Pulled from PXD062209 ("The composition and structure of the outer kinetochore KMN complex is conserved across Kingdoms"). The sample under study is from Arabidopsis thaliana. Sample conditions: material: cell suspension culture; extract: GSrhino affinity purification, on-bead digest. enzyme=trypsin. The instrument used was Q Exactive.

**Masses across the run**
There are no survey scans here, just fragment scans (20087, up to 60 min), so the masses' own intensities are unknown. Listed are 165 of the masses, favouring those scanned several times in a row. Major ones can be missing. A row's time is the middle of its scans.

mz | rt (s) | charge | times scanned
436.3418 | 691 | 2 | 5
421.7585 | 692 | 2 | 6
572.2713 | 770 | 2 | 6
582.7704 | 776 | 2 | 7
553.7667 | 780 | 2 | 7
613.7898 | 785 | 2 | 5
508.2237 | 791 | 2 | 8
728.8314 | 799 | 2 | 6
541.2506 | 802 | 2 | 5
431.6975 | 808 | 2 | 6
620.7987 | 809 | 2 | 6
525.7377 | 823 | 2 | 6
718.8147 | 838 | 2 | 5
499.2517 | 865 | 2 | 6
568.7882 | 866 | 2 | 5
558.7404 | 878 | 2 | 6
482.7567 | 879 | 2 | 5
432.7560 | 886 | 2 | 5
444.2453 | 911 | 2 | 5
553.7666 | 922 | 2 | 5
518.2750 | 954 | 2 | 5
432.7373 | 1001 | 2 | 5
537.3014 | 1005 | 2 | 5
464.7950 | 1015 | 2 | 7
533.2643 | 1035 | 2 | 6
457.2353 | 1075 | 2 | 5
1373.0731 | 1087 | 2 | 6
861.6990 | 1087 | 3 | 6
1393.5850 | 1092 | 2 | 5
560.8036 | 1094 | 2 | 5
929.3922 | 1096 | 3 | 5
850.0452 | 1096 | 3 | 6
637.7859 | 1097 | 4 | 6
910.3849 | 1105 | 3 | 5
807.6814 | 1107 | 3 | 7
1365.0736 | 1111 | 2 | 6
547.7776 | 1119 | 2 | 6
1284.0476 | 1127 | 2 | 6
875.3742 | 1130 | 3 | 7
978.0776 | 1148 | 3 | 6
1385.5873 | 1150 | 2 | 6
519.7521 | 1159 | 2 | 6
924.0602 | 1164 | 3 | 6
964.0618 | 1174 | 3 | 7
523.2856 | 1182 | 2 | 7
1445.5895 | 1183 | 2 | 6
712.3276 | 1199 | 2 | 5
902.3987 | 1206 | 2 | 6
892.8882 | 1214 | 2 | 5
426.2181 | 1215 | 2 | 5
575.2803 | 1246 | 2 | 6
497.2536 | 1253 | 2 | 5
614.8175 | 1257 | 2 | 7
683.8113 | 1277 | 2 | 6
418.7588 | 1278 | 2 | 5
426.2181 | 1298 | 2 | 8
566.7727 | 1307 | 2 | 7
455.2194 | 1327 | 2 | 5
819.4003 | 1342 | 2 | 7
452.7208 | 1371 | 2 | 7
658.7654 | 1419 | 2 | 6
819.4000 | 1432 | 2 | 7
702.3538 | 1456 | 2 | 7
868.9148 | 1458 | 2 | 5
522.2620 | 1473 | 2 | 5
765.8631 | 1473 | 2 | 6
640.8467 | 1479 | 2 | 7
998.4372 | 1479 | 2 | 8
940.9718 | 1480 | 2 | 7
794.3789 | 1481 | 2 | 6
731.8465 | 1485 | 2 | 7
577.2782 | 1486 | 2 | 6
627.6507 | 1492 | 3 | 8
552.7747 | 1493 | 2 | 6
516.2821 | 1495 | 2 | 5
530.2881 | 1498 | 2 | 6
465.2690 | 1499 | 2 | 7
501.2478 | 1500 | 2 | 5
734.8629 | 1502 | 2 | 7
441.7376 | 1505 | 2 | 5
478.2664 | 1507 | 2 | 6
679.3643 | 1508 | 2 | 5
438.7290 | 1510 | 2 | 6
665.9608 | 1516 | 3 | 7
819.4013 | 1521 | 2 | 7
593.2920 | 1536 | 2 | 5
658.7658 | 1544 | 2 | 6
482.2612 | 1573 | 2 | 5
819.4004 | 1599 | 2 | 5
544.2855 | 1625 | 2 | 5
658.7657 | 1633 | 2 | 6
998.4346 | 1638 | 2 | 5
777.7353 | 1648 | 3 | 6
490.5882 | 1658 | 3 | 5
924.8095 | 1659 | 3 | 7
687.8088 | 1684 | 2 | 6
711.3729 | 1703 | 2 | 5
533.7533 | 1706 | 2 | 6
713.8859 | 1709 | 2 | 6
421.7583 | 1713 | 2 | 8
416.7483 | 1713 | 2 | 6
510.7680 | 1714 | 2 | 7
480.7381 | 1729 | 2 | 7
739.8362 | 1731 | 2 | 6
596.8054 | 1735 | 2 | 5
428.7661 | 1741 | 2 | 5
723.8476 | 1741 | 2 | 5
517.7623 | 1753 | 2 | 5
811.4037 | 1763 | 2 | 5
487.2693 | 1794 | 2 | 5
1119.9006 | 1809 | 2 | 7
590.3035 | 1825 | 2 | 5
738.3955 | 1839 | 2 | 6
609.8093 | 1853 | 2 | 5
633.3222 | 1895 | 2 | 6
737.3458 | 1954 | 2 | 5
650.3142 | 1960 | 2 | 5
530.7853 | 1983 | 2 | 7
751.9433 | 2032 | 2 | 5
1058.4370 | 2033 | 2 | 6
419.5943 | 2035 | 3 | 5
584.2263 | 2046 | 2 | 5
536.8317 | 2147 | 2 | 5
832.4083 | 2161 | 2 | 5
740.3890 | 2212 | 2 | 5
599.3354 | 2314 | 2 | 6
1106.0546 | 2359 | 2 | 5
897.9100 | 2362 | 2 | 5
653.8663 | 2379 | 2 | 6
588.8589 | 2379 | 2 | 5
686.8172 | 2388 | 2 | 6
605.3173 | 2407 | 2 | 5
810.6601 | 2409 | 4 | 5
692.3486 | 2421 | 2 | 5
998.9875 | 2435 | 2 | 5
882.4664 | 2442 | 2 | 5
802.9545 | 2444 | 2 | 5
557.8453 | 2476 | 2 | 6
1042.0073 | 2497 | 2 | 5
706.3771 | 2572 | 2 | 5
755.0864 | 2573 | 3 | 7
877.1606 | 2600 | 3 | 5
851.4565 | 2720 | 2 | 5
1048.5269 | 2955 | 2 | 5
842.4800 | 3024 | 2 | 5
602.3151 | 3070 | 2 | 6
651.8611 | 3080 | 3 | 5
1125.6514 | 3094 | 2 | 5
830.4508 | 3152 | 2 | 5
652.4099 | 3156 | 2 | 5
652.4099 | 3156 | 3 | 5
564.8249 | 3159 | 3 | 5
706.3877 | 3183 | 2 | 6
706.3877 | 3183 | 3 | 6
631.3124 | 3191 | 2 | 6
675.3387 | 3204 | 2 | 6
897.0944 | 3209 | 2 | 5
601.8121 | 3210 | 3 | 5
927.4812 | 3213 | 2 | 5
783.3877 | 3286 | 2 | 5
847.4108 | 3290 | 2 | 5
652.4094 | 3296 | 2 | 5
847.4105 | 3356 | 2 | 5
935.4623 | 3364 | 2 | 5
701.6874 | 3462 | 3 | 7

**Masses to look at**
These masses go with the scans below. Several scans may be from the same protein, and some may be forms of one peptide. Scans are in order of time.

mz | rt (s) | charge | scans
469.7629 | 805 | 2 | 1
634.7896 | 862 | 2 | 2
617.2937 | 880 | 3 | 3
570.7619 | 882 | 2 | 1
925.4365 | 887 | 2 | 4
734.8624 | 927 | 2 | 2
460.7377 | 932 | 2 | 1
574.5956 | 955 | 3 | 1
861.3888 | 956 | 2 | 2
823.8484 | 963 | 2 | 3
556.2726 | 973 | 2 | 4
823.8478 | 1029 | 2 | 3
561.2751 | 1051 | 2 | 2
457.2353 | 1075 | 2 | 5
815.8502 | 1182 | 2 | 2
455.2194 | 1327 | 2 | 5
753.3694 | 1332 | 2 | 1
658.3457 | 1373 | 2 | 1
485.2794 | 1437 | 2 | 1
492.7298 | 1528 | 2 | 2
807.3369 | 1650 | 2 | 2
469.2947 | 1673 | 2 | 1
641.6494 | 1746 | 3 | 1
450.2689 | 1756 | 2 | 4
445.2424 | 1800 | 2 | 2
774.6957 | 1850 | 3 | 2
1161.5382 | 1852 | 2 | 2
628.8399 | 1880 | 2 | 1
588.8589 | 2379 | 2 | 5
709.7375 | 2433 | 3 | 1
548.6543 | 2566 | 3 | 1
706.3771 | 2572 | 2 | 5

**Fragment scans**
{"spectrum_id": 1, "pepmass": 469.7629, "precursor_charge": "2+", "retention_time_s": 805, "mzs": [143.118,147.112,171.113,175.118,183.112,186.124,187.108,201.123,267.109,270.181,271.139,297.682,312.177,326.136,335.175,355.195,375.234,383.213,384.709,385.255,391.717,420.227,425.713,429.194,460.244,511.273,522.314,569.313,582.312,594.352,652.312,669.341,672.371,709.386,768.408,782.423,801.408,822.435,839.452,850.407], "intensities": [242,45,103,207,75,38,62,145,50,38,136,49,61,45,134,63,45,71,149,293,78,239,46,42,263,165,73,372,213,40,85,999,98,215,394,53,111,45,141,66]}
Candidate: GLVSAQAHR
Certainty: very high
Protein: Protein argonaute 5 (AGO5, Q9SJK3)
Peak identities:
mz,ion
175.118,y1
312.177,y2
383.213,y3
511.273,y4
582.312,y5
669.341,y6
335.175,y6++
768.408,y7
384.709,y7++
171.113,b2
270.181,b3
652.312,y6-NH3
143.118,a2
187.108,int(VS)
271.139,int(AQA)

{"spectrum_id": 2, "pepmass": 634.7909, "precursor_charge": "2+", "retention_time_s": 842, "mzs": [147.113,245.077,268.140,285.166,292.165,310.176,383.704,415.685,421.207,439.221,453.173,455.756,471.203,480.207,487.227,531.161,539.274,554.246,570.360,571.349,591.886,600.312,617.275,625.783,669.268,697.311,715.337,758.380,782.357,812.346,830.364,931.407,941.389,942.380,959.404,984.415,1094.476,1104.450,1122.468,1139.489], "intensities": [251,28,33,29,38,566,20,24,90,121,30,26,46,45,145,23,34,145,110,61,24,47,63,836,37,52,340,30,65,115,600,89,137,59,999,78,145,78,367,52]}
Candidate: QRSDLDDEYK
Certainty: very high
Protein: CBF1-interacting co-repressor CIR N-terminal domain-containing protein (AN1_LOCUS10939, A0A654F1U4)
Peak identities:
mz,ion
147.113,y1
310.176,y2
439.221,y3
554.246,y4
669.268,y5
782.357,y6
984.415,y8
285.166,b2
487.227,b4
600.312,b5
715.337,b6
830.364,b7
415.685,b7++
959.404,b8
480.207,b8++
1122.468,b9
292.165,y2-H2O
421.207,y3-H2O
268.140,b2-NH3
812.346,b7-H2O
941.389,b8-H2O
942.380,b8-NH3
471.203,b8-H2O++
1104.450,b9-H2O
931.407,a8
1094.476,a9
625.783,parent-H2O++
245.077,int(DE)

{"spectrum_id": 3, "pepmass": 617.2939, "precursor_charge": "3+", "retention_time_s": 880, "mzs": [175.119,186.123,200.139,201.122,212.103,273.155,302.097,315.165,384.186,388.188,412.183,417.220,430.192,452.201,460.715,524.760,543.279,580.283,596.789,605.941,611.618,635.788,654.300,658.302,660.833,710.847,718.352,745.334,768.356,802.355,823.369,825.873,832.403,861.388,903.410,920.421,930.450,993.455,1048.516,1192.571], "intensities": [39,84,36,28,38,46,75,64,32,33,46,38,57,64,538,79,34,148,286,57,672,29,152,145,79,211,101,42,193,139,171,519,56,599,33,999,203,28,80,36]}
Candidate: KADDLDSGKPNEYQNR
Certainty: very high
Protein: CBF1-interacting co-repressor CIR N-terminal domain-containing protein (AN1_LOCUS10939, A0A654F1U4)
Peak identities:
mz,ion
175.119,y1
417.220,y3
580.283,y4
823.369,y6
412.183,y6++
920.421,y7
460.715,y7++
1048.516,y8
524.760,y8++
1192.571,y10
596.789,y10++
654.300,y11++
710.847,y12++
768.356,y13++
825.873,y14++
861.388,y15++
200.139,b2
315.165,b3
430.192,b4
543.279,b5
658.302,b6
745.334,b7
802.355,b8
930.450,b9
452.201,y7-NH3++
611.618,parent-NH3+++
186.123,int(GK)
212.103,int(PN)
273.155,int(SGK)
302.097,int(ADD)

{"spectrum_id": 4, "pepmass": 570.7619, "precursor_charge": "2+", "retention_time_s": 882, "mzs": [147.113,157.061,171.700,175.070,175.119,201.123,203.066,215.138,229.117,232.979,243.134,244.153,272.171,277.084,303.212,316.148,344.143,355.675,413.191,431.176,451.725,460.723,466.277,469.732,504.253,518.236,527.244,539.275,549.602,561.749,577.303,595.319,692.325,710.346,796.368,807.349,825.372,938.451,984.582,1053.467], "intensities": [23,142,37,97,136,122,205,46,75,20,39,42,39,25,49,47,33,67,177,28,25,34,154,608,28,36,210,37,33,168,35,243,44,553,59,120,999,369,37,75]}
Candidate: SDLDDEYKR
Certainty: very high
Protein: CBF1-interacting co-repressor CIR N-terminal domain-containing protein (AN1_LOCUS10939, A0A654F1U4)
Peak identities:
mz,ion
175.119,y1
303.212,y2
466.277,y3
595.319,y4
710.346,y5
355.675,y5++
825.372,y6
413.191,y6++
938.451,y7
469.732,y7++
1053.467,y8
527.244,y8++
203.066,b2
316.148,b3
431.176,b4
577.303,y4-H2O
692.325,y5-H2O
807.349,y6-H2O
460.723,y7-H2O++
518.236,y8-H2O++
175.070,a2
561.749,parent-H2O++
201.123,int(DL-CO)
229.117,int(DL)
344.143,int(DLD)

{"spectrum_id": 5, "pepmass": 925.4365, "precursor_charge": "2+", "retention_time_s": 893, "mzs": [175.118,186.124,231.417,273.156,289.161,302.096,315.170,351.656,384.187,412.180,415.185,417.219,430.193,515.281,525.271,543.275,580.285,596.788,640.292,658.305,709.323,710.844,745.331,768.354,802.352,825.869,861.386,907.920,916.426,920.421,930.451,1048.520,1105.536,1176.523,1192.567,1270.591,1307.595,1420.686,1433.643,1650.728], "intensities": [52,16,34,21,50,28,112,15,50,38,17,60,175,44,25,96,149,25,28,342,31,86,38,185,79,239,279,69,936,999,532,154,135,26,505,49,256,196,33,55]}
Same neutral mass as scan 3, in a different charge state and at about the same time. Shared peaks include scan 3's y7, y8, y10, y10++, y12++, y13++, y14++ and y15++.
Candidate: KADDLDSGKPNEYQNR
Certainty: very high
Protein: CBF1-interacting co-repressor CIR N-terminal domain-containing protein (AN1_LOCUS10939, A0A654F1U4)
Peak identities:
mz,ion
175.118,y1
289.161,y2
417.219,y3
580.285,y4
709.323,y5
920.421,y7
1048.520,y8
1105.536,y9
1192.567,y10
596.788,y10++
1307.595,y11
1420.686,y12
710.844,y12++
768.354,y13++
1650.728,y14
825.869,y14++
861.386,y15++
315.170,b3
430.193,b4
543.275,b5
658.305,b6
745.331,b7
802.352,b8
930.451,b9
1270.591,b12
1433.643,b13
412.180,b4-H2O
525.271,b5-H2O
640.292,b6-H2O
515.281,a5
916.426,parent-H2O++
186.124,int(GK)
273.156,int(SGK)
302.096,int(ADD)
415.185,int(ADDL)

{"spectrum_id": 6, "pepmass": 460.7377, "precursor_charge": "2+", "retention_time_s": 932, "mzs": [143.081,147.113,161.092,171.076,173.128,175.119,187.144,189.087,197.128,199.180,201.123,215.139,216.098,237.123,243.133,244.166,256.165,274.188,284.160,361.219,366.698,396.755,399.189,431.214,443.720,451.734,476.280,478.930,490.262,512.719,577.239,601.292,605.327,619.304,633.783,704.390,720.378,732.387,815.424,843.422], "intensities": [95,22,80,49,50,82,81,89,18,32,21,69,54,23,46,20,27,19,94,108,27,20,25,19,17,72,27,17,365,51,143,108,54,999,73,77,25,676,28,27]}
Candidate: STIEESVR
Certainty: very high
Protein: CBF1-interacting co-repressor CIR N-terminal domain-containing protein (AN1_LOCUS10939, A0A654F1U4)
Peak identities:
mz,ion
175.119,y1
274.188,y2
361.219,y3
490.262,y4
619.304,y5
732.387,y6
366.698,y6++
189.087,b2
431.214,b4
237.123,y4-NH3++
601.292,y5-H2O
815.424,y7-H2O
171.076,b2-H2O
284.160,b3-H2O
161.092,a2
451.734,parent-H2O++
187.144,int(TI-CO)
197.128,int(TI-H2O)
215.139,int(TI)
243.133,int(IE)

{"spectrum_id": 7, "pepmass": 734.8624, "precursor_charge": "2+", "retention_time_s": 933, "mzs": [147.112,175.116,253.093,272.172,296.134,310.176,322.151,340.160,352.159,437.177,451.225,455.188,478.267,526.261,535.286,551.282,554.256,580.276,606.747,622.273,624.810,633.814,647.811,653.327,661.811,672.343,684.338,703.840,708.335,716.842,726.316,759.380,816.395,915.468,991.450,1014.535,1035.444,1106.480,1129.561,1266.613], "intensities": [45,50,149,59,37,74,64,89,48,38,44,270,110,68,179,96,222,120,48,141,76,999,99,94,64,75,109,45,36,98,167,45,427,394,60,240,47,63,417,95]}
Candidate: TTHDVVGSHGPAYK
Certainty: very high
Protein: a variant or close relative of Cleavage and polyadenylation specificity factor subunit 2 (CPSF100, Q9LKF9)
Peak identities:
mz,ion
147.112,y1
310.176,y2
478.267,y4
535.286,y5
672.343,y6
759.380,y7
816.395,y8
915.468,y9
1014.535,y10
1129.561,y11
1266.613,y12
633.814,y12++
684.338,y13++
340.160,b3
455.188,b4
554.256,b5
653.327,b6
991.450,b10
580.276,b12++
661.811,b13++
624.810,y12-H2O++
322.151,b3-H2O
437.177,b4-H2O
526.261,a5
253.093,int(HD)
352.159,int(HDV)

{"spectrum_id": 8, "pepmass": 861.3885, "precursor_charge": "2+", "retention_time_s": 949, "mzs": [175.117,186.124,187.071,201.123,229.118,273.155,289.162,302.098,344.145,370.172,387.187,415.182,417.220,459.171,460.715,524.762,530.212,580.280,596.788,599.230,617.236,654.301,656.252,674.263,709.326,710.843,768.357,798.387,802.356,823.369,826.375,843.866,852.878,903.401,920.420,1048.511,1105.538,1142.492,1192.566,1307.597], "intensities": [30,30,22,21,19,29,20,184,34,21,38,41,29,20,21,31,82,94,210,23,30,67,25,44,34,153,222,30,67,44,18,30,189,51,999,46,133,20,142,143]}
Compared with scan 5, this peptide measures about 128.10 Da lighter. The peaks in common include scan 5's y7, y8, y9, y10, y10++, y11, y12++ and y13++. Shifted by that mass: that scan's b3 to 187.071 (b2 here), b4 to 302.098 (b3 here), b5 to 415.182 (b4 here), b6 to 530.212 (b5 here), b7 to 617.236 (b6 here).
Candidate: ADDLDSGKPNEYQNR
Certainty: very high
Protein: CBF1-interacting co-repressor CIR N-terminal domain-containing protein (AN1_LOCUS10939, A0A654F1U4)
Peak identities:
mz,ion
175.117,y1
289.162,y2
417.220,y3
580.280,y4
709.326,y5
823.369,y6
920.420,y7
460.715,y7++
1048.511,y8
524.762,y8++
1105.538,y9
1192.566,y10
596.788,y10++
1307.597,y11
654.301,y11++
710.843,y12++
768.357,y13++
187.071,b2
302.098,b3
415.182,b4
530.212,b5
617.236,b6
674.263,b7
802.356,b8
1142.492,b11
903.401,y7-NH3
599.230,b6-H2O
656.252,b7-H2O
387.187,a4
852.878,parent-NH3++
186.124,int(GK)
201.123,int(DL-CO)
229.118,int(DL)
273.155,int(SGK)
344.145,int(DDL)
459.171,int(DDLD)

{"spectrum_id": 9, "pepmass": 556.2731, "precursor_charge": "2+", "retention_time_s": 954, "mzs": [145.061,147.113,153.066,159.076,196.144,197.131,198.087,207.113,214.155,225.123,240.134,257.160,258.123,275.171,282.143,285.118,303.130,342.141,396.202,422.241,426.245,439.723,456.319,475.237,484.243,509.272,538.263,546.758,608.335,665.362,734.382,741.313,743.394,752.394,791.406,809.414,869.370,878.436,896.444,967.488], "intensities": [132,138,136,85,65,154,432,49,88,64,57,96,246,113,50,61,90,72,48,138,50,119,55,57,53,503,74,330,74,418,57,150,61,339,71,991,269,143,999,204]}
Candidate: GSASGSGVSFQK
Certainty: very high
Protein: CBF1-interacting co-repressor CIR N-terminal domain-containing protein (AN1_LOCUS10939, A0A654F1U4)
Peak identities:
mz,ion
147.113,y1
275.171,y2
422.241,y3
509.272,y4
608.335,y5
665.362,y6
752.394,y7
809.414,y8
896.444,y9
967.488,y10
484.243,y10++
145.061,b2
303.130,b4
257.160,y2-H2O
734.382,y7-H2O
791.406,y8-H2O
396.202,y8-H2O++
878.436,y9-H2O
439.723,y9-H2O++
475.237,y10-H2O++
198.087,b3-H2O
285.118,b4-H2O
342.141,b5-H2O
159.076,int(SA)

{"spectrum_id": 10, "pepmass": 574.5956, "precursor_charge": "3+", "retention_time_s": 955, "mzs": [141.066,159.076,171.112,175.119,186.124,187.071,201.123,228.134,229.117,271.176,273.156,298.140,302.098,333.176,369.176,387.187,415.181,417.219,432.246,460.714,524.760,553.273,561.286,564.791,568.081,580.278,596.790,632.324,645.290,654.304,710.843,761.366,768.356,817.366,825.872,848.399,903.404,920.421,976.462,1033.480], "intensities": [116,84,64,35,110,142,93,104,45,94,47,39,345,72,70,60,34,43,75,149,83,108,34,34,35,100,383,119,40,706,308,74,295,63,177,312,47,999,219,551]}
Same neutral mass as scan 8, in a different charge state and at about the same time. The peaks in common include that scan's y4, y7, y7++, y8++, y10++, y11++, y12++ and y13++.
Candidate: ADDLDSGKPNEYQNR
Certainty: very high
Protein: CBF1-interacting co-repressor CIR N-terminal domain-containing protein (AN1_LOCUS10939, A0A654F1U4)
Peak identities:
mz,ion
175.119,y1
417.219,y3
580.278,y4
920.421,y7
460.714,y7++
524.760,y8++
553.273,y9++
596.790,y10++
654.304,y11++
710.843,y12++
768.356,y13++
825.872,y14++
187.071,b2
302.098,b3
415.181,b4
645.290,y11-H2O++
159.076,a2
387.187,a4
186.124,int(GK)
201.123,int(DL-CO)
229.117,int(DL)
273.156,int(SGK)

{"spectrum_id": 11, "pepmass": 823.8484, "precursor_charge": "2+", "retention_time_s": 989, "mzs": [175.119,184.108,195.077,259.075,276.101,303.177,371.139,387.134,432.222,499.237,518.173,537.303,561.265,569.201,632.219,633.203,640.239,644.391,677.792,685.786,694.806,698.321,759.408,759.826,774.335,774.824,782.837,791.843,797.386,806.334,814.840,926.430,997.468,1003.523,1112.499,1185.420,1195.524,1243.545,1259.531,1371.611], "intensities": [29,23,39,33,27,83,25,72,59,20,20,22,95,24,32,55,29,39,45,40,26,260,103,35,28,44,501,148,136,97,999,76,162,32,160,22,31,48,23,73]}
Candidate: QM(ox)QMDAEVHEEQR
Certainty: very high
Protein: CBF1-interacting co-repressor CIR N-terminal domain-containing protein (AN1_LOCUS10939, A0A654F1U4)
Peak identities:
mz,ion
175.119,y1
303.177,y2
432.222,y3
561.265,y4
698.321,y5
797.386,y6
926.430,y7
997.468,y8
499.237,y8++
1112.499,y9
1243.545,y10
1371.611,y11
759.826,y12++
276.101,b2
677.792,y11-NH3++
259.075,b2-NH3
387.134,b3-NH3
518.173,b4-NH3
632.219,b5-H2O
633.203,b5-NH3
814.840,parent-H2O++

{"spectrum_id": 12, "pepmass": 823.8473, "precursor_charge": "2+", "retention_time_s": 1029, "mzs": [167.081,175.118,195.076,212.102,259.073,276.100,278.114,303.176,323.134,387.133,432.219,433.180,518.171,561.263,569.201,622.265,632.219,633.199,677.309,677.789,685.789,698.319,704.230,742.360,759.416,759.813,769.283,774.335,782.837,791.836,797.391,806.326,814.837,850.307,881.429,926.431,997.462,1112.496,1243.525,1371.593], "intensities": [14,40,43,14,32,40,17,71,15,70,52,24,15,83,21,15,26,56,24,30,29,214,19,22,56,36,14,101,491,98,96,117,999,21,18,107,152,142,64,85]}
The same precursor as scan 11. The peaks in common include that scan's y5, y6, y7, y8, y9, y10, y11 and y12++.
Candidate: QM(ox)QMDAEVHEEQR
Certainty: very high
Protein: CBF1-interacting co-repressor CIR N-terminal domain-containing protein (AN1_LOCUS10939, A0A654F1U4)
Peak identities:
mz,ion
175.118,y1
303.176,y2
432.219,y3
561.263,y4
698.319,y5
797.391,y6
926.431,y7
997.462,y8
1112.496,y9
1243.525,y10
622.265,y10++
1371.593,y11
759.813,y12++
276.100,b2
850.307,b7
677.789,y11-NH3++
212.102,b2-CH4SO
259.073,b2-NH3
387.133,b3-NH3
518.171,b4-NH3
632.219,b5-H2O
633.199,b5-NH3
704.230,b6-NH3
814.837,parent-H2O++

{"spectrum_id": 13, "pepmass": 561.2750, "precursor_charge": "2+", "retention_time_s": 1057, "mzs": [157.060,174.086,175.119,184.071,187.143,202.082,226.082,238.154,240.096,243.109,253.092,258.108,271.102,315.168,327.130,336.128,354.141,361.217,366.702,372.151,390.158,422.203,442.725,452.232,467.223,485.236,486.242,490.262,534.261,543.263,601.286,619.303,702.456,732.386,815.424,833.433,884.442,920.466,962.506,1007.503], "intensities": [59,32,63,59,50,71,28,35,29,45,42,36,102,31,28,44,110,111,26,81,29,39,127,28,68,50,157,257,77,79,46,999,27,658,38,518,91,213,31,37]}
Against scan 6, this peptide measures about 201.07 Da heavier. Shared peaks include that scan's y1, y3, y4, y5, y6 and y6++. Moved by the same mass: scan 6's b2 to 390.158 (b5 here).
Candidate: GGSSTIEESVR
Certainty: very high
Protein: CBF1-interacting co-repressor CIR N-terminal domain-containing protein (AN1_LOCUS10939, A0A654F1U4)
Peak identities:
mz,ion
175.119,y1
361.217,y3
490.262,y4
619.303,y5
732.386,y6
366.702,y6++
833.433,y7
920.466,y8
1007.503,y9
202.082,b3
390.158,b5
601.286,y5-H2O
815.424,y7-H2O
184.071,b3-H2O
271.102,b4-H2O
372.151,b5-H2O
485.236,b6-H2O
174.086,a3

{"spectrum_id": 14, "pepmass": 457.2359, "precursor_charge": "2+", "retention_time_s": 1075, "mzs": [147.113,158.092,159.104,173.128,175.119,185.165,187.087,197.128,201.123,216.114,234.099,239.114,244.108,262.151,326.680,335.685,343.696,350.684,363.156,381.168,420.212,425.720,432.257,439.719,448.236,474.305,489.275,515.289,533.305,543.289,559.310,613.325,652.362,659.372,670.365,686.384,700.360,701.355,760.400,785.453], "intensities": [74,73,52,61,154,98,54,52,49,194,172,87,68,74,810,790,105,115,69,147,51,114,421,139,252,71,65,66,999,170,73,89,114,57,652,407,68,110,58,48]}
Candidate: GWHTGSLR
Certainty: very high
Protein: CBF1-interacting co-repressor CIR N-terminal domain-containing protein (AN1_LOCUS10939, A0A654F1U4)
Peak identities:
mz,ion
175.119,y1
432.257,y4
533.305,y5
670.365,y6
335.685,y6++
244.108,b2
381.168,b3
158.092,y1-NH3
515.289,y5-H2O
326.680,y6-H2O++
420.212,y7-NH3++
363.156,b3-H2O
216.114,a2
448.236,parent-H2O++
173.128,int(SL-CO)
201.123,int(SL)
239.114,int(HT)

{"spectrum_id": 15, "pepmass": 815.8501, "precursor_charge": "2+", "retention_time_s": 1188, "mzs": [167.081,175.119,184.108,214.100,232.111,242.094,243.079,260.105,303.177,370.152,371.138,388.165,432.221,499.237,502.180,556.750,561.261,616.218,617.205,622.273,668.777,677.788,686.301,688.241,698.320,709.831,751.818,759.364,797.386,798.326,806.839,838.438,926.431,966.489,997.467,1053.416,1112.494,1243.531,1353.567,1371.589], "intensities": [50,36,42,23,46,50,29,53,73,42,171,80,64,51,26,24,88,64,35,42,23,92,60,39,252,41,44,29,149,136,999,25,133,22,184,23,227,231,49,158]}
Against scan 12, the neutral mass is about 15.99 Da lighter. Recurring here: scan 12's y5, y6, y7, y8, y9, y10, y10++ and y11. Moved by the same mass, divided by the ion's charge: scan 12's b2 to 260.105, y12++ to 751.818.
Candidate: QMQMDAEVHEEQR
Certainty: very high
Protein: CBF1-interacting co-repressor CIR N-terminal domain-containing protein (AN1_LOCUS10939, A0A654F1U4)
Peak identities:
mz,ion
175.119,y1
303.177,y2
432.221,y3
561.261,y4
698.320,y5
797.386,y6
926.431,y7
997.467,y8
499.237,y8++
1112.494,y9
556.750,y9++
1243.531,y10
622.273,y10++
1371.589,y11
686.301,y11++
751.818,y12++
260.105,b2
388.165,b3
677.788,y11-NH3++
242.094,b2-H2O
243.079,b2-NH3
370.152,b3-H2O
371.138,b3-NH3
502.180,b4-NH3
616.218,b5-H2O
617.205,b5-NH3
688.241,b6-NH3
1053.416,b9-NH3
232.111,a2
806.839,parent-H2O++

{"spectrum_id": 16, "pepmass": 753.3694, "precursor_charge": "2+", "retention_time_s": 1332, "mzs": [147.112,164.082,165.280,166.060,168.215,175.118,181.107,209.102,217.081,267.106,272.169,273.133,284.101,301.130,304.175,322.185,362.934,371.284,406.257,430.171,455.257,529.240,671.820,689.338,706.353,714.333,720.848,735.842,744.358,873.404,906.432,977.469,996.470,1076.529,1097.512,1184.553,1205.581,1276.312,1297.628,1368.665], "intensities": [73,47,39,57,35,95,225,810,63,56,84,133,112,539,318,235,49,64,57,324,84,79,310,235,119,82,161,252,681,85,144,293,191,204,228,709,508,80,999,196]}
Candidate: HALSTGSFASTSSPR
Certainty: very high
Protein: ATP-dependent helicase BRM (BRM, Q6EVK6)
Peak identities:
mz,ion
175.118,y1
272.169,y2
996.470,y10
1097.512,y11
1184.553,y12
1297.628,y13
1368.665,y14
209.102,b2
322.185,b3
304.175,b3-H2O
181.107,a2
744.358,parent-H2O++

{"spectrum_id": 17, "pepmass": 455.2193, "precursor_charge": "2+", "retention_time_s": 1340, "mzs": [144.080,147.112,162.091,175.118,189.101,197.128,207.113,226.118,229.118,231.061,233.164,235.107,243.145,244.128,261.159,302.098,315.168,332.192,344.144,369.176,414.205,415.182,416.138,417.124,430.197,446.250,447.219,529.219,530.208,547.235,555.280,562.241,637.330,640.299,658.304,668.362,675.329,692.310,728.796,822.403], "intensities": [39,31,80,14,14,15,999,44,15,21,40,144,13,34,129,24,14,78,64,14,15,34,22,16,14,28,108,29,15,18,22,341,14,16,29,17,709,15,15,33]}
Candidate: SFLDDANK
Certainty: very high
Protein: CBF1-interacting co-repressor CIR N-terminal domain-containing protein (AN1_LOCUS10939, A0A654F1U4)
Peak identities:
mz,ion
147.112,y1
261.159,y2
332.192,y3
447.219,y4
562.241,y5
675.329,y6
822.403,y7
235.107,b2
243.145,y2-H2O
244.128,y2-NH3
315.168,y3-NH3
430.197,y4-NH3
658.304,y6-NH3
207.113,a2
229.118,int(LD)
231.061,int(DD)
302.098,int(DDA)
344.144,int(LDD)
415.182,int(LDDA)
416.138,int(DDAN)

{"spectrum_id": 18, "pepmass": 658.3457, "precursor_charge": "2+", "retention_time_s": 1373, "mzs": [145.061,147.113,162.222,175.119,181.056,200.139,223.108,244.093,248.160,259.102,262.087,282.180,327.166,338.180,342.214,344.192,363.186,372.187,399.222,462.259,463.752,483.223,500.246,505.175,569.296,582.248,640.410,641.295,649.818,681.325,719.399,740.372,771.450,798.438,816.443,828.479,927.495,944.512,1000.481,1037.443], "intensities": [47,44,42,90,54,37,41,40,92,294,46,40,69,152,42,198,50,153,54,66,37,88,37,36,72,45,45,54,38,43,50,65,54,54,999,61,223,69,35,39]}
Candidate: SGNIQPGTVVDTK
Certainty: very high
Protein: Protein argonaute 5 (AGO5, Q9SJK3)
Peak identities:
mz,ion
147.113,y1
248.160,y2
363.186,y3
462.259,y4
719.399,y7
816.443,y8
944.512,y9
145.061,b2
259.102,b3
372.187,b4
500.246,b5
798.438,y8-H2O
927.495,y9-NH3
463.752,y9-H2O++
483.223,b5-NH3
344.192,a4
569.296,int(PGTVVD)

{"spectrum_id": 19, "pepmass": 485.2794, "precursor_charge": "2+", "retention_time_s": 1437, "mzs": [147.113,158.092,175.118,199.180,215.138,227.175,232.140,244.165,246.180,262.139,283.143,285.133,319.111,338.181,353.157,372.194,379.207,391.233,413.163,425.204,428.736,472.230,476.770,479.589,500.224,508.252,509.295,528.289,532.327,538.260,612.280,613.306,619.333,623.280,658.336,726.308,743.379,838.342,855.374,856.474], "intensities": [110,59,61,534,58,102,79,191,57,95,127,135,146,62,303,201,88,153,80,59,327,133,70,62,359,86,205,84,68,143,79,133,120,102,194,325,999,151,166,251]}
Candidate: LLSQHFPK
Certainty: very high
Protein: hypothetical protein (At2g35605, A0A178VYP2)
Peak identities:
mz,ion
147.113,y1
244.165,y2
391.233,y3
528.289,y4
743.379,y6
372.194,y6++
428.736,y7++
227.175,b2
199.180,a2
285.133,int(HF)
353.157,int(SQH)
500.224,int(SQHF)

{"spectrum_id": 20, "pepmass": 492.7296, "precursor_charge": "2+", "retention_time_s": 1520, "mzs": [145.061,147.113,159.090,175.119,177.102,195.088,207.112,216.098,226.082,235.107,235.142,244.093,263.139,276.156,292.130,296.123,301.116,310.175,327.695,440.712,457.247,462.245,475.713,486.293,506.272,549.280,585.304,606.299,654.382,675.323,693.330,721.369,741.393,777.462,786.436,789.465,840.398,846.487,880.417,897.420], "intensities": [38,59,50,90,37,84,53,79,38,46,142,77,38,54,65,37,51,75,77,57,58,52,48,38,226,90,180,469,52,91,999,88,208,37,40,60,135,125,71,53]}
Candidate: SGFSGSWTR
Certainty: very high
Protein: At3g19650 (At3g19650, Q9LJN1)
Peak identities:
mz,ion
175.119,y1
462.245,y3
549.280,y4
606.299,y5
693.330,y6
840.398,y7
897.420,y8
145.061,b2
292.130,b3
675.323,y6-H2O
207.112,int(FS-CO)
235.107,int(FS)
159.090,immonium W
Probable co-eluting peptide: NEGVGAFYK, charge 2, m/z 492.74; its peaks: y1 147.113, b2 244.093, b3 301.116, y2 310.175, y3 457.247, y5 585.304, y7 741.393

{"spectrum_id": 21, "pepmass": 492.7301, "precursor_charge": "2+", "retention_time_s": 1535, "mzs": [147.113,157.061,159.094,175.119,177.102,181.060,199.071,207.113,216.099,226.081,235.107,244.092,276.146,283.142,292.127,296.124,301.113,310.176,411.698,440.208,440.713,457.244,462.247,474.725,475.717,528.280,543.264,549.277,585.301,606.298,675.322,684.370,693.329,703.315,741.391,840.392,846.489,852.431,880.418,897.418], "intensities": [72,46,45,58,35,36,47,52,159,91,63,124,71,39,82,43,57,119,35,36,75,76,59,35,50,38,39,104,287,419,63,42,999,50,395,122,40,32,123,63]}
The same precursor as scan 20 and at about the same time. The peaks in common include scan 20's b3, y1, y3, y4, y5, y6, y7 and y8.
Candidate: SGFSGSWTR
Certainty: very high
Protein: At3g19650 (At3g19650, Q9LJN1)
Peak identities:
mz,ion
175.119,y1
462.247,y3
549.277,y4
606.298,y5
693.329,y6
840.392,y7
897.418,y8
292.127,b3
675.322,y6-H2O
411.698,y7-H2O++
440.208,y8-H2O++
207.113,int(FS-CO)
235.107,int(FS)
Probable co-eluting peptide: NEGVGAFYK, charge 2, m/z 492.74; its peaks: y1 147.113, b2 244.092, b3 301.113, y2 310.176, y3 457.244, y4 528.280, y5 585.301, y6 684.370, y7 741.391

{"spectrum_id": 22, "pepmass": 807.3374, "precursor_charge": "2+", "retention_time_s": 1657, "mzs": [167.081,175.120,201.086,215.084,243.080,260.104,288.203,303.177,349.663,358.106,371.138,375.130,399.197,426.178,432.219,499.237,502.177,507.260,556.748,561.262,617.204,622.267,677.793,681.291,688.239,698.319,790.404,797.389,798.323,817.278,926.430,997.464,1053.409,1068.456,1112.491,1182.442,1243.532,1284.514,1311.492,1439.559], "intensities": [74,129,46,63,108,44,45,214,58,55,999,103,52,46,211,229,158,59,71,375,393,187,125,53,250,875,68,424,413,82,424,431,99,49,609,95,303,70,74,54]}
Compared with scan 15, this peptide measures about 17.03 Da lighter. The peaks in common include scan 15's y6, y7, y8, y8++, y9, y9++, y10 and y10++. Shifted by that mass: that scan's b2 to 243.080, b3 to 371.138.
Candidate: (pyro)-QMQMDAEVHEEQR
Certainty: very high
Protein: CBF1-interacting co-repressor CIR N-terminal domain-containing protein (AN1_LOCUS10939, A0A654F1U4)
Peak identities:
mz,ion
175.120,y1
303.177,y2
432.219,y3
561.262,y4
698.319,y5
797.389,y6
399.197,y6++
926.430,y7
997.464,y8
499.237,y8++
1112.491,y9
556.748,y9++
1243.532,y10
622.267,y10++
243.080,b2
371.138,b3
502.177,b4
617.204,b5
688.239,b6
817.278,b7
1053.409,b9
1182.442,b10
1311.492,b11
1439.559,b12
681.291,y5-NH3
677.793,y11-NH3++
215.084,a2
798.323,parent-H2O++
201.086,int(AE)
260.104,int(MQ)
375.130,int(QMD)

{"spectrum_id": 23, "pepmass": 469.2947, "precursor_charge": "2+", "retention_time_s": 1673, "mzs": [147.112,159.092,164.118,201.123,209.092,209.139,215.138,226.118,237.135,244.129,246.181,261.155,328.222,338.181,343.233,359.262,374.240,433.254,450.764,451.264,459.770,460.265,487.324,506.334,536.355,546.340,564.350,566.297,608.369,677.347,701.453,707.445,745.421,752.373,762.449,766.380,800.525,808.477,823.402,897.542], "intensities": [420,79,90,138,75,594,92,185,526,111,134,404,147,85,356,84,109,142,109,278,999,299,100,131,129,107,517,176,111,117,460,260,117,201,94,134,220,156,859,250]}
Candidate: HVTLLINK
Certainty: very high
Protein: Cleavage and polyadenylation specificity factor subunit 2 (CPSF100, Q9LKF9)
Peak identities:
mz,ion
147.112,y1
261.155,y2
374.240,y3
487.324,y4
701.453,y6
800.525,y7
237.135,b2
338.181,b3
451.264,b4
564.350,b5
244.129,y2-NH3
433.254,b4-H2O
546.340,b5-H2O
209.139,a2
536.355,a5
201.123,int(VT)
215.138,int(TL)
328.222,int(TLL)

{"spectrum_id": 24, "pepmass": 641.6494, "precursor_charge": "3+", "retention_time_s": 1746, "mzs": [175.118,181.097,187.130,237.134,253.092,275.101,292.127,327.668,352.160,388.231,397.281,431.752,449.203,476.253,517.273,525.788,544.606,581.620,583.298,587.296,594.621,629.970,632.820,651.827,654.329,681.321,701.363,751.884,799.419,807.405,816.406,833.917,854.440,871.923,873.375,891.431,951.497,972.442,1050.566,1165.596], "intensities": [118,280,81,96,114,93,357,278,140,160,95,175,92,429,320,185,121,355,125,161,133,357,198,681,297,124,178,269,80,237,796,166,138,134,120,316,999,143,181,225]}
Candidate: YQETVHDVPSLHEVNR
Certainty: very high
Protein: ATP-dependent helicase BRM (BRM, Q6EVK6)
Peak identities:
mz,ion
175.118,y1
388.231,y3
517.273,y4
654.329,y5
327.668,y5++
854.440,y7
951.497,y8
476.253,y8++
1050.566,y9
525.788,y9++
1165.596,y10
583.298,y10++
651.827,y11++
701.363,y12++
751.884,y13++
816.406,y14++
544.606,y14+++
587.296,y15+++
292.127,b2
873.375,b7
972.442,b8
807.405,y14-H2O++
871.923,y15-NH3++
275.101,b2-NH3
237.134,int(VH)
253.092,int(HD)
352.160,int(VHD)

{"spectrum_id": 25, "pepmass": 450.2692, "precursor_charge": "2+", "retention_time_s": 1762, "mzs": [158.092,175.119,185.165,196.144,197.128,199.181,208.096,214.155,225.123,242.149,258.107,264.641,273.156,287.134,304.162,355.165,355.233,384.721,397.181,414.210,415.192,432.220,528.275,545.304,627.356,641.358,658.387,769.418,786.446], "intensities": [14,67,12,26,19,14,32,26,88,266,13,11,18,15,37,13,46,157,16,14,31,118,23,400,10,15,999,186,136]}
Candidate: LQILQER
Certainty: high
Protein: CBF1-interacting co-repressor CIR N-terminal domain-containing protein (AN1_LOCUS10939, A0A654F1U4)
Peak identities:
mz,ion
175.119,y1
304.162,y2
432.220,y3
545.304,y4
273.156,y4++
658.387,y5
786.446,y6
242.149,b2
355.233,b3
158.092,y1-NH3
287.134,y2-NH3
414.210,y3-H2O
415.192,y3-NH3
528.275,y4-NH3
264.641,y4-NH3++
641.358,y5-NH3
769.418,y6-NH3
384.721,y6-H2O++
225.123,b2-NH3
214.155,a2
258.107,int(QE)

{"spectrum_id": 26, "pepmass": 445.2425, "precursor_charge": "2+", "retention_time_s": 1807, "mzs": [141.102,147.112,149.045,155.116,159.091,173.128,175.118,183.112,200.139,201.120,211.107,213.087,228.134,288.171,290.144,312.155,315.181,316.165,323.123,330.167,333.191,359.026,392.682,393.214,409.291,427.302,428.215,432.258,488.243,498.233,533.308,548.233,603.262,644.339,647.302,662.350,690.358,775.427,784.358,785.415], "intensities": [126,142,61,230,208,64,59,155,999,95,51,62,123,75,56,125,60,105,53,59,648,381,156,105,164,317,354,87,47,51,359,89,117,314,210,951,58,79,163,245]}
Candidate: NIETVWK
Certainty: very high
Protein: CBF1-interacting co-repressor CIR N-terminal domain-containing protein (AN1_LOCUS10939, A0A654F1U4)
Peak identities:
mz,ion
147.112,y1
333.191,y2
432.258,y3
533.308,y4
662.350,y5
775.427,y6
228.134,b2
315.181,y2-H2O
316.165,y2-NH3
644.339,y5-H2O
211.107,b2-NH3
200.139,a2
312.155,int(ETV-H2O)
330.167,int(ETV)
159.091,immonium W

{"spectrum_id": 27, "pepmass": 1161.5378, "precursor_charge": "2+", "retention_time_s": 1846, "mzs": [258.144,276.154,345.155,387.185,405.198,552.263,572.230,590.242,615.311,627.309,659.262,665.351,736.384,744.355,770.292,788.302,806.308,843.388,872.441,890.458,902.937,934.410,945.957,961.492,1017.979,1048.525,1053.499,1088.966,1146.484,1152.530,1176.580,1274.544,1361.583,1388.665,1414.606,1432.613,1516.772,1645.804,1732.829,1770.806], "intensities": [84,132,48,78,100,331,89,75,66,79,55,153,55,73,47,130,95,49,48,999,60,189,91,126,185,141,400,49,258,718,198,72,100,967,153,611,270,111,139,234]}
Candidate: SEAGSSASEKPDQSAPGALFEEK
Certainty: very high
Protein: CBF1-interacting co-repressor CIR N-terminal domain-containing protein (AN1_LOCUS10939, A0A654F1U4)
Peak identities:
mz,ion
276.154,y2
405.198,y3
552.263,y4
665.351,y5
736.384,y6
890.458,y8
961.492,y9
1048.525,y10
1176.580,y11
1388.665,y13
1516.772,y14
1645.804,y15
1732.829,y16
945.957,y18++
1017.979,y20++
1053.499,y21++
590.242,b7
806.308,b9
934.410,b10
1146.484,b12
1274.544,b13
1361.583,b14
1432.613,b15
1770.806,b19
258.144,y2-H2O
387.185,y3-H2O
872.441,y8-H2O
572.230,b7-H2O
659.262,b8-H2O
788.302,b9-H2O
1414.606,b15-H2O
1152.530,parent-H2O++
615.311,int(PGALFE)

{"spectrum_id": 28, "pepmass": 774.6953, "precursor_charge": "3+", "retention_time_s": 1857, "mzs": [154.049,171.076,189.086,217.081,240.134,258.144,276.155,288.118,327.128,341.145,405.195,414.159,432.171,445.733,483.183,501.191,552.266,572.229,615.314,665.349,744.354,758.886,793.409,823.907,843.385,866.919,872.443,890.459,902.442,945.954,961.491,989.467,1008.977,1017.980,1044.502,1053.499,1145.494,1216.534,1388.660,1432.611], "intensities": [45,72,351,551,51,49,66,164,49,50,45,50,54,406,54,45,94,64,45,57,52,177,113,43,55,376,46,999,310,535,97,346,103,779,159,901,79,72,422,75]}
Same neutral mass as scan 27, in a different charge state and at about the same time. Shared peaks include that scan's y4, y5, y8, y9, y13, y18++, y20++ and y21++.
Candidate: SEAGSSASEKPDQSAPGALFEEK
Certainty: very high
Protein: CBF1-interacting co-repressor CIR N-terminal domain-containing protein (AN1_LOCUS10939, A0A654F1U4)
Peak identities:
mz,ion
276.155,y2
405.195,y3
552.266,y4
665.349,y5
793.409,y7
890.459,y8
445.733,y8++
961.491,y9
1388.660,y13
758.886,y14++
866.919,y16++
902.442,y17++
945.954,y18++
989.467,y19++
1017.980,y20++
1053.499,y21++
217.081,b2
288.118,b3
432.171,b5
1432.611,b15
258.144,y2-H2O
872.443,y8-H2O
1008.977,y20-H2O++
1044.502,y21-H2O++
327.128,b4-H2O
414.159,b5-H2O
501.191,b6-H2O
572.229,b7-H2O
189.086,a2
341.145,int(PDQ)
615.314,int(PGALFE)

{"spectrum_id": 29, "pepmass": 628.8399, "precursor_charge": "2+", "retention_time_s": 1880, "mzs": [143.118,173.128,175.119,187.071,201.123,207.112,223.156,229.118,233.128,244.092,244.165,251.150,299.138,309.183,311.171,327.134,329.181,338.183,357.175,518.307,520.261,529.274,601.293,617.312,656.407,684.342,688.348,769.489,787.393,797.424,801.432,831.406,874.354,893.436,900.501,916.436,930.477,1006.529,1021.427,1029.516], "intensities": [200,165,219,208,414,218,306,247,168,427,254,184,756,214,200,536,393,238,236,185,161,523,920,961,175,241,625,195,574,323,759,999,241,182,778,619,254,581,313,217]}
Candidate: GEGIVIAPHVAGH
Certainty: very high
Protein: Cleavage and polyadenylation specificity factor subunit 2 (CPSF100, Q9LKF9)
Peak identities:
mz,ion
520.261,y5
617.312,y6
688.348,y7
801.432,y8
900.501,y9
187.071,b2
244.092,b3
357.175,b4
329.181,a4

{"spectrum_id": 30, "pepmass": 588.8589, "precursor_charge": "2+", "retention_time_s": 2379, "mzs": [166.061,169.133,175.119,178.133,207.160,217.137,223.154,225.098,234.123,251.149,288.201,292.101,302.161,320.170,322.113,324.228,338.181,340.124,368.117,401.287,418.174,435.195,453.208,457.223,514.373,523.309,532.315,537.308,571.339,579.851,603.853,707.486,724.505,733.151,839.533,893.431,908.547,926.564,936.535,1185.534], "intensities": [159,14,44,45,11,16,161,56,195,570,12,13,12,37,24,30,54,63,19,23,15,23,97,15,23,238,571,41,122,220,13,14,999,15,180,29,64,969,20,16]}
Candidate: LHSDPLLLIR
Certainty: very high
Protein: CBF1-interacting co-repressor CIR N-terminal domain-containing protein (AN1_LOCUS10939, A0A654F1U4)
Peak identities:
mz,ion
175.119,y1
288.201,y2
401.287,y3
514.373,y4
724.505,y6
839.533,y7
926.564,y8
532.315,y9++
251.149,b2
338.181,b3
453.208,b4
707.486,y6-NH3
908.547,y8-H2O
523.309,y9-H2O++
320.170,b3-H2O
435.195,b4-H2O
223.154,a2
579.851,parent-H2O++
225.098,int(HS)
322.113,int(HSD-H2O)
324.228,int(PLL)
340.124,int(HSD)

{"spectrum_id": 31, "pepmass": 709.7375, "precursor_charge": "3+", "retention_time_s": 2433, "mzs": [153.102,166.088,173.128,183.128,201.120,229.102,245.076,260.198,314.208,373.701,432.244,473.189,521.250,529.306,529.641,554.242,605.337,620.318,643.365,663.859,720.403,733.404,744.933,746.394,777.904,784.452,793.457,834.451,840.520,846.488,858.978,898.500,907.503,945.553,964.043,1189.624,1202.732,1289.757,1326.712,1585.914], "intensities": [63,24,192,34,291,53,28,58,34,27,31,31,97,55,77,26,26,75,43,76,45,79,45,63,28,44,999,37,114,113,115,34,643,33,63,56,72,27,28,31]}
Candidate: SLLPMPGAASPHKPVLVGDLK
Certainty: very high
Protein: Cleavage and polyadenylation specificity factor subunit 2 (CPSF100, Q9LKF9)
Peak identities:
mz,ion
260.198,y2
432.244,y4
840.520,y8
1202.732,y11
1289.757,y12
744.933,y15++
1585.914,y16
793.457,y16++
858.978,y17++
907.503,y18++
605.337,y18+++
964.043,y19++
201.120,b2
314.208,b3
784.452,y16-H2O++
898.500,y18-H2O++
733.404,b15-H2O++
173.128,a2
229.102,int(PM)
Probable co-eluting peptide: EVDEVLLVGGMTR, charge 2, m/z 709.37; its peaks: b4 473.189, y5 521.250, y6 620.318, y8 846.488, y9 945.553, y11 1189.624

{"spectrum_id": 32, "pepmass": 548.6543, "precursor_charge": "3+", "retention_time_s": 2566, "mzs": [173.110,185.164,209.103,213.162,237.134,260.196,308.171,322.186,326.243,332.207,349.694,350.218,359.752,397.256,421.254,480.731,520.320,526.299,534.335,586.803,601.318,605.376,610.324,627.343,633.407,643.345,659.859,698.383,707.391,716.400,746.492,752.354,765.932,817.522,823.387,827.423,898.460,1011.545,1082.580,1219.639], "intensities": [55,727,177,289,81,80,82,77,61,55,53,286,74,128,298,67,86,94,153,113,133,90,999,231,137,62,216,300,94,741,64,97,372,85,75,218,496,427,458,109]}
Candidate: LVLVHAIAEATEHLK
Certainty: very high
Protein: Cleavage and polyadenylation specificity factor subunit 2 (CPSF100, Q9LKF9)
Peak identities:
mz,ion
260.196,y2
397.256,y3
526.299,y4
627.343,y5
698.383,y6
349.694,y6++
827.423,y7
898.460,y8
1011.545,y9
1082.580,y10
1219.639,y11
610.324,y11++
659.859,y12++
716.400,y13++
765.932,y14++
213.162,b2
326.243,b3
633.407,b6
746.492,b7
817.522,b8
601.318,y11-H2O++
707.391,y13-H2O++
185.164,a2
209.103,int(HA)
237.134,int(VH)
308.171,int(VHA)
322.186,int(HAI)
350.218,int(LVH)
421.254,int(LVHA)

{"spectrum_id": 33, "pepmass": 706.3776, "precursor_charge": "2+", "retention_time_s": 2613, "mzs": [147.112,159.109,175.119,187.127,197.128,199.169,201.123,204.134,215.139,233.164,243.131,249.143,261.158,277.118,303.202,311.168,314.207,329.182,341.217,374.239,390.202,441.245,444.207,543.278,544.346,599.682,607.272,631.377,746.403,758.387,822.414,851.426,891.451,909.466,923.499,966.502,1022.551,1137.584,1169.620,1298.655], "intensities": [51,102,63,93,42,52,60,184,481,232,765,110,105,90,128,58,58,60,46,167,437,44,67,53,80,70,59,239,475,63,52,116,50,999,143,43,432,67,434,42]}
Candidate: LEFLYDSGLAVGK
Certainty: very high
Protein: CBF1-interacting co-repressor CIR N-terminal domain-containing protein (AN1_LOCUS10939, A0A654F1U4)
Peak identities:
mz,ion
147.112,y1
204.134,y2
303.202,y3
374.239,y4
544.346,y6
631.377,y7
746.403,y8
909.466,y9
1022.551,y10
1169.620,y11
1298.655,y12
243.131,b2
390.202,b3
891.451,y9-H2O
215.139,a2
233.164,int(FL-CO)
261.158,int(FL)
277.118,int(EF)
329.182,int(SGLA)
341.217,int(GLAV)

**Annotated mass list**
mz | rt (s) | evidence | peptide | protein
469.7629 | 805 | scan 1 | GLVSAQAHR | AGO5
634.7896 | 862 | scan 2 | QRSDLDDEYK | CBF1-interacting co-repressor CIR N-terminal domain-containing protein (A0A654F1U4)
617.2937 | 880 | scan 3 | KADDLDSGKPNEYQNR | CBF1-interacting co-repressor CIR N-terminal domain-containing protein (A0A654F1U4)
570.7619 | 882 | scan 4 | SDLDDEYKR | CBF1-interacting co-repressor CIR N-terminal domain-containing protein (A0A654F1U4)
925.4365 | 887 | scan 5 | KADDLDSGKPNEYQNR | CBF1-interacting co-repressor CIR N-terminal domain-containing protein (A0A654F1U4)
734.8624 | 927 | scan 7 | TTHDVVGSHGPAYK | a variant or close relative of CPSF100
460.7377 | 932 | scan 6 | STIEESVR | CBF1-interacting co-repressor CIR N-terminal domain-containing protein (A0A654F1U4)
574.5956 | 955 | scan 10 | ADDLDSGKPNEYQNR | CBF1-interacting co-repressor CIR N-terminal domain-containing protein (A0A654F1U4)
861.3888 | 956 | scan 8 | ADDLDSGKPNEYQNR | CBF1-interacting co-repressor CIR N-terminal domain-containing protein (A0A654F1U4)
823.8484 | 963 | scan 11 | QM(ox)QMDAEVHEEQR | CBF1-interacting co-repressor CIR N-terminal domain-containing protein (A0A654F1U4)
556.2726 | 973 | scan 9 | GSASGSGVSFQK | CBF1-interacting co-repressor CIR N-terminal domain-containing protein (A0A654F1U4)
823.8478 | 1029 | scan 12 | QM(ox)QMDAEVHEEQR | CBF1-interacting co-repressor CIR N-terminal domain-containing protein (A0A654F1U4)
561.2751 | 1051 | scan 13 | GGSSTIEESVR | CBF1-interacting co-repressor CIR N-terminal domain-containing protein (A0A654F1U4)
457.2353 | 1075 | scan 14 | GWHTGSLR | CBF1-interacting co-repressor CIR N-terminal domain-containing protein (A0A654F1U4)
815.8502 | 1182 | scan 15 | QMQMDAEVHEEQR | CBF1-interacting co-repressor CIR N-terminal domain-containing protein (A0A654F1U4)
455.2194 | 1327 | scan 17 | SFLDDANK | CBF1-interacting co-repressor CIR N-terminal domain-containing protein (A0A654F1U4)
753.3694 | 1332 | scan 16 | HALSTGSFASTSSPR | BRM
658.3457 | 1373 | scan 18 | SGNIQPGTVVDTK | AGO5
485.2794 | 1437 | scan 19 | LLSQHFPK | hypothetical protein (A0A178VYP2)
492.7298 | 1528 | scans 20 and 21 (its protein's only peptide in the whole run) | SGFSGSWTR | At3g19650 (Q9LJN1) (rests on one peptide)
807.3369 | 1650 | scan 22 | (pyro)-QMQMDAEVHEEQR | CBF1-interacting co-repressor CIR N-terminal domain-containing protein (A0A654F1U4)
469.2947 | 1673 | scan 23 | HVTLLINK | CPSF100
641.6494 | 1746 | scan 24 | YQETVHDVPSLHEVNR | BRM
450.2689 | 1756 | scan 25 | LQILQER | CBF1-interacting co-repressor CIR N-terminal domain-containing protein (A0A654F1U4)
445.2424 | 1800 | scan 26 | NIETVWK | CBF1-interacting co-repressor CIR N-terminal domain-containing protein (A0A654F1U4)
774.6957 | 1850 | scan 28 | SEAGSSASEKPDQSAPGALFEEK | CBF1-interacting co-repressor CIR N-terminal domain-containing protein (A0A654F1U4)
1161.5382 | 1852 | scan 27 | SEAGSSASEKPDQSAPGALFEEK | CBF1-interacting co-repressor CIR N-terminal domain-containing protein (A0A654F1U4)
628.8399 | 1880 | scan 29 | GEGIVIAPHVAGH | CPSF100
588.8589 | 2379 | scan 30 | LHSDPLLLIR | CBF1-interacting co-repressor CIR N-terminal domain-containing protein (A0A654F1U4)
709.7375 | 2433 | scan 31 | SLLPMPGAASPHKPVLVGDLK | CPSF100
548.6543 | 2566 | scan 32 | LVLVHAIAEATEHLK | CPSF100
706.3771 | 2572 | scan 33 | LEFLYDSGLAVGK | CBF1-interacting co-repressor CIR N-terminal domain-containing protein (A0A654F1U4)

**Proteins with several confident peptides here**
- Scans 1 and 18: 2 peptides of Protein argonaute 5 (AGO5, Q9SJK3). These scans cover residues 752-760 and 867-879 of its 997 residues.
- Scans 2, 3, 4, 5, 6, 8, 9, 10, 11, 12, 13, 14, 15, 17, 22, 25, 26, 27, 28, 30 and 33: 15 peptides of CBF1-interacting co-repressor CIR N-terminal domain-containing protein (AN1_LOCUS10939, A0A654F1U4). These scans cover residues 10-24, 41-47, 68-92, 100-122, 133-142, 316-326, 378-393, 412-424, 449-456 and 464-474 of its 493 residues.
- Scans 7, 23, 29, 31 and 32: 5 peptides of Cleavage and polyadenylation specificity factor subunit 2 (CPSF100, Q9LKF9) or of its close relatives.
- Scans 16 and 24: 2 peptides of ATP-dependent helicase BRM (BRM, Q6EVK6). These scans cover residues 344-358 and 1518-1533 of its 2193 residues.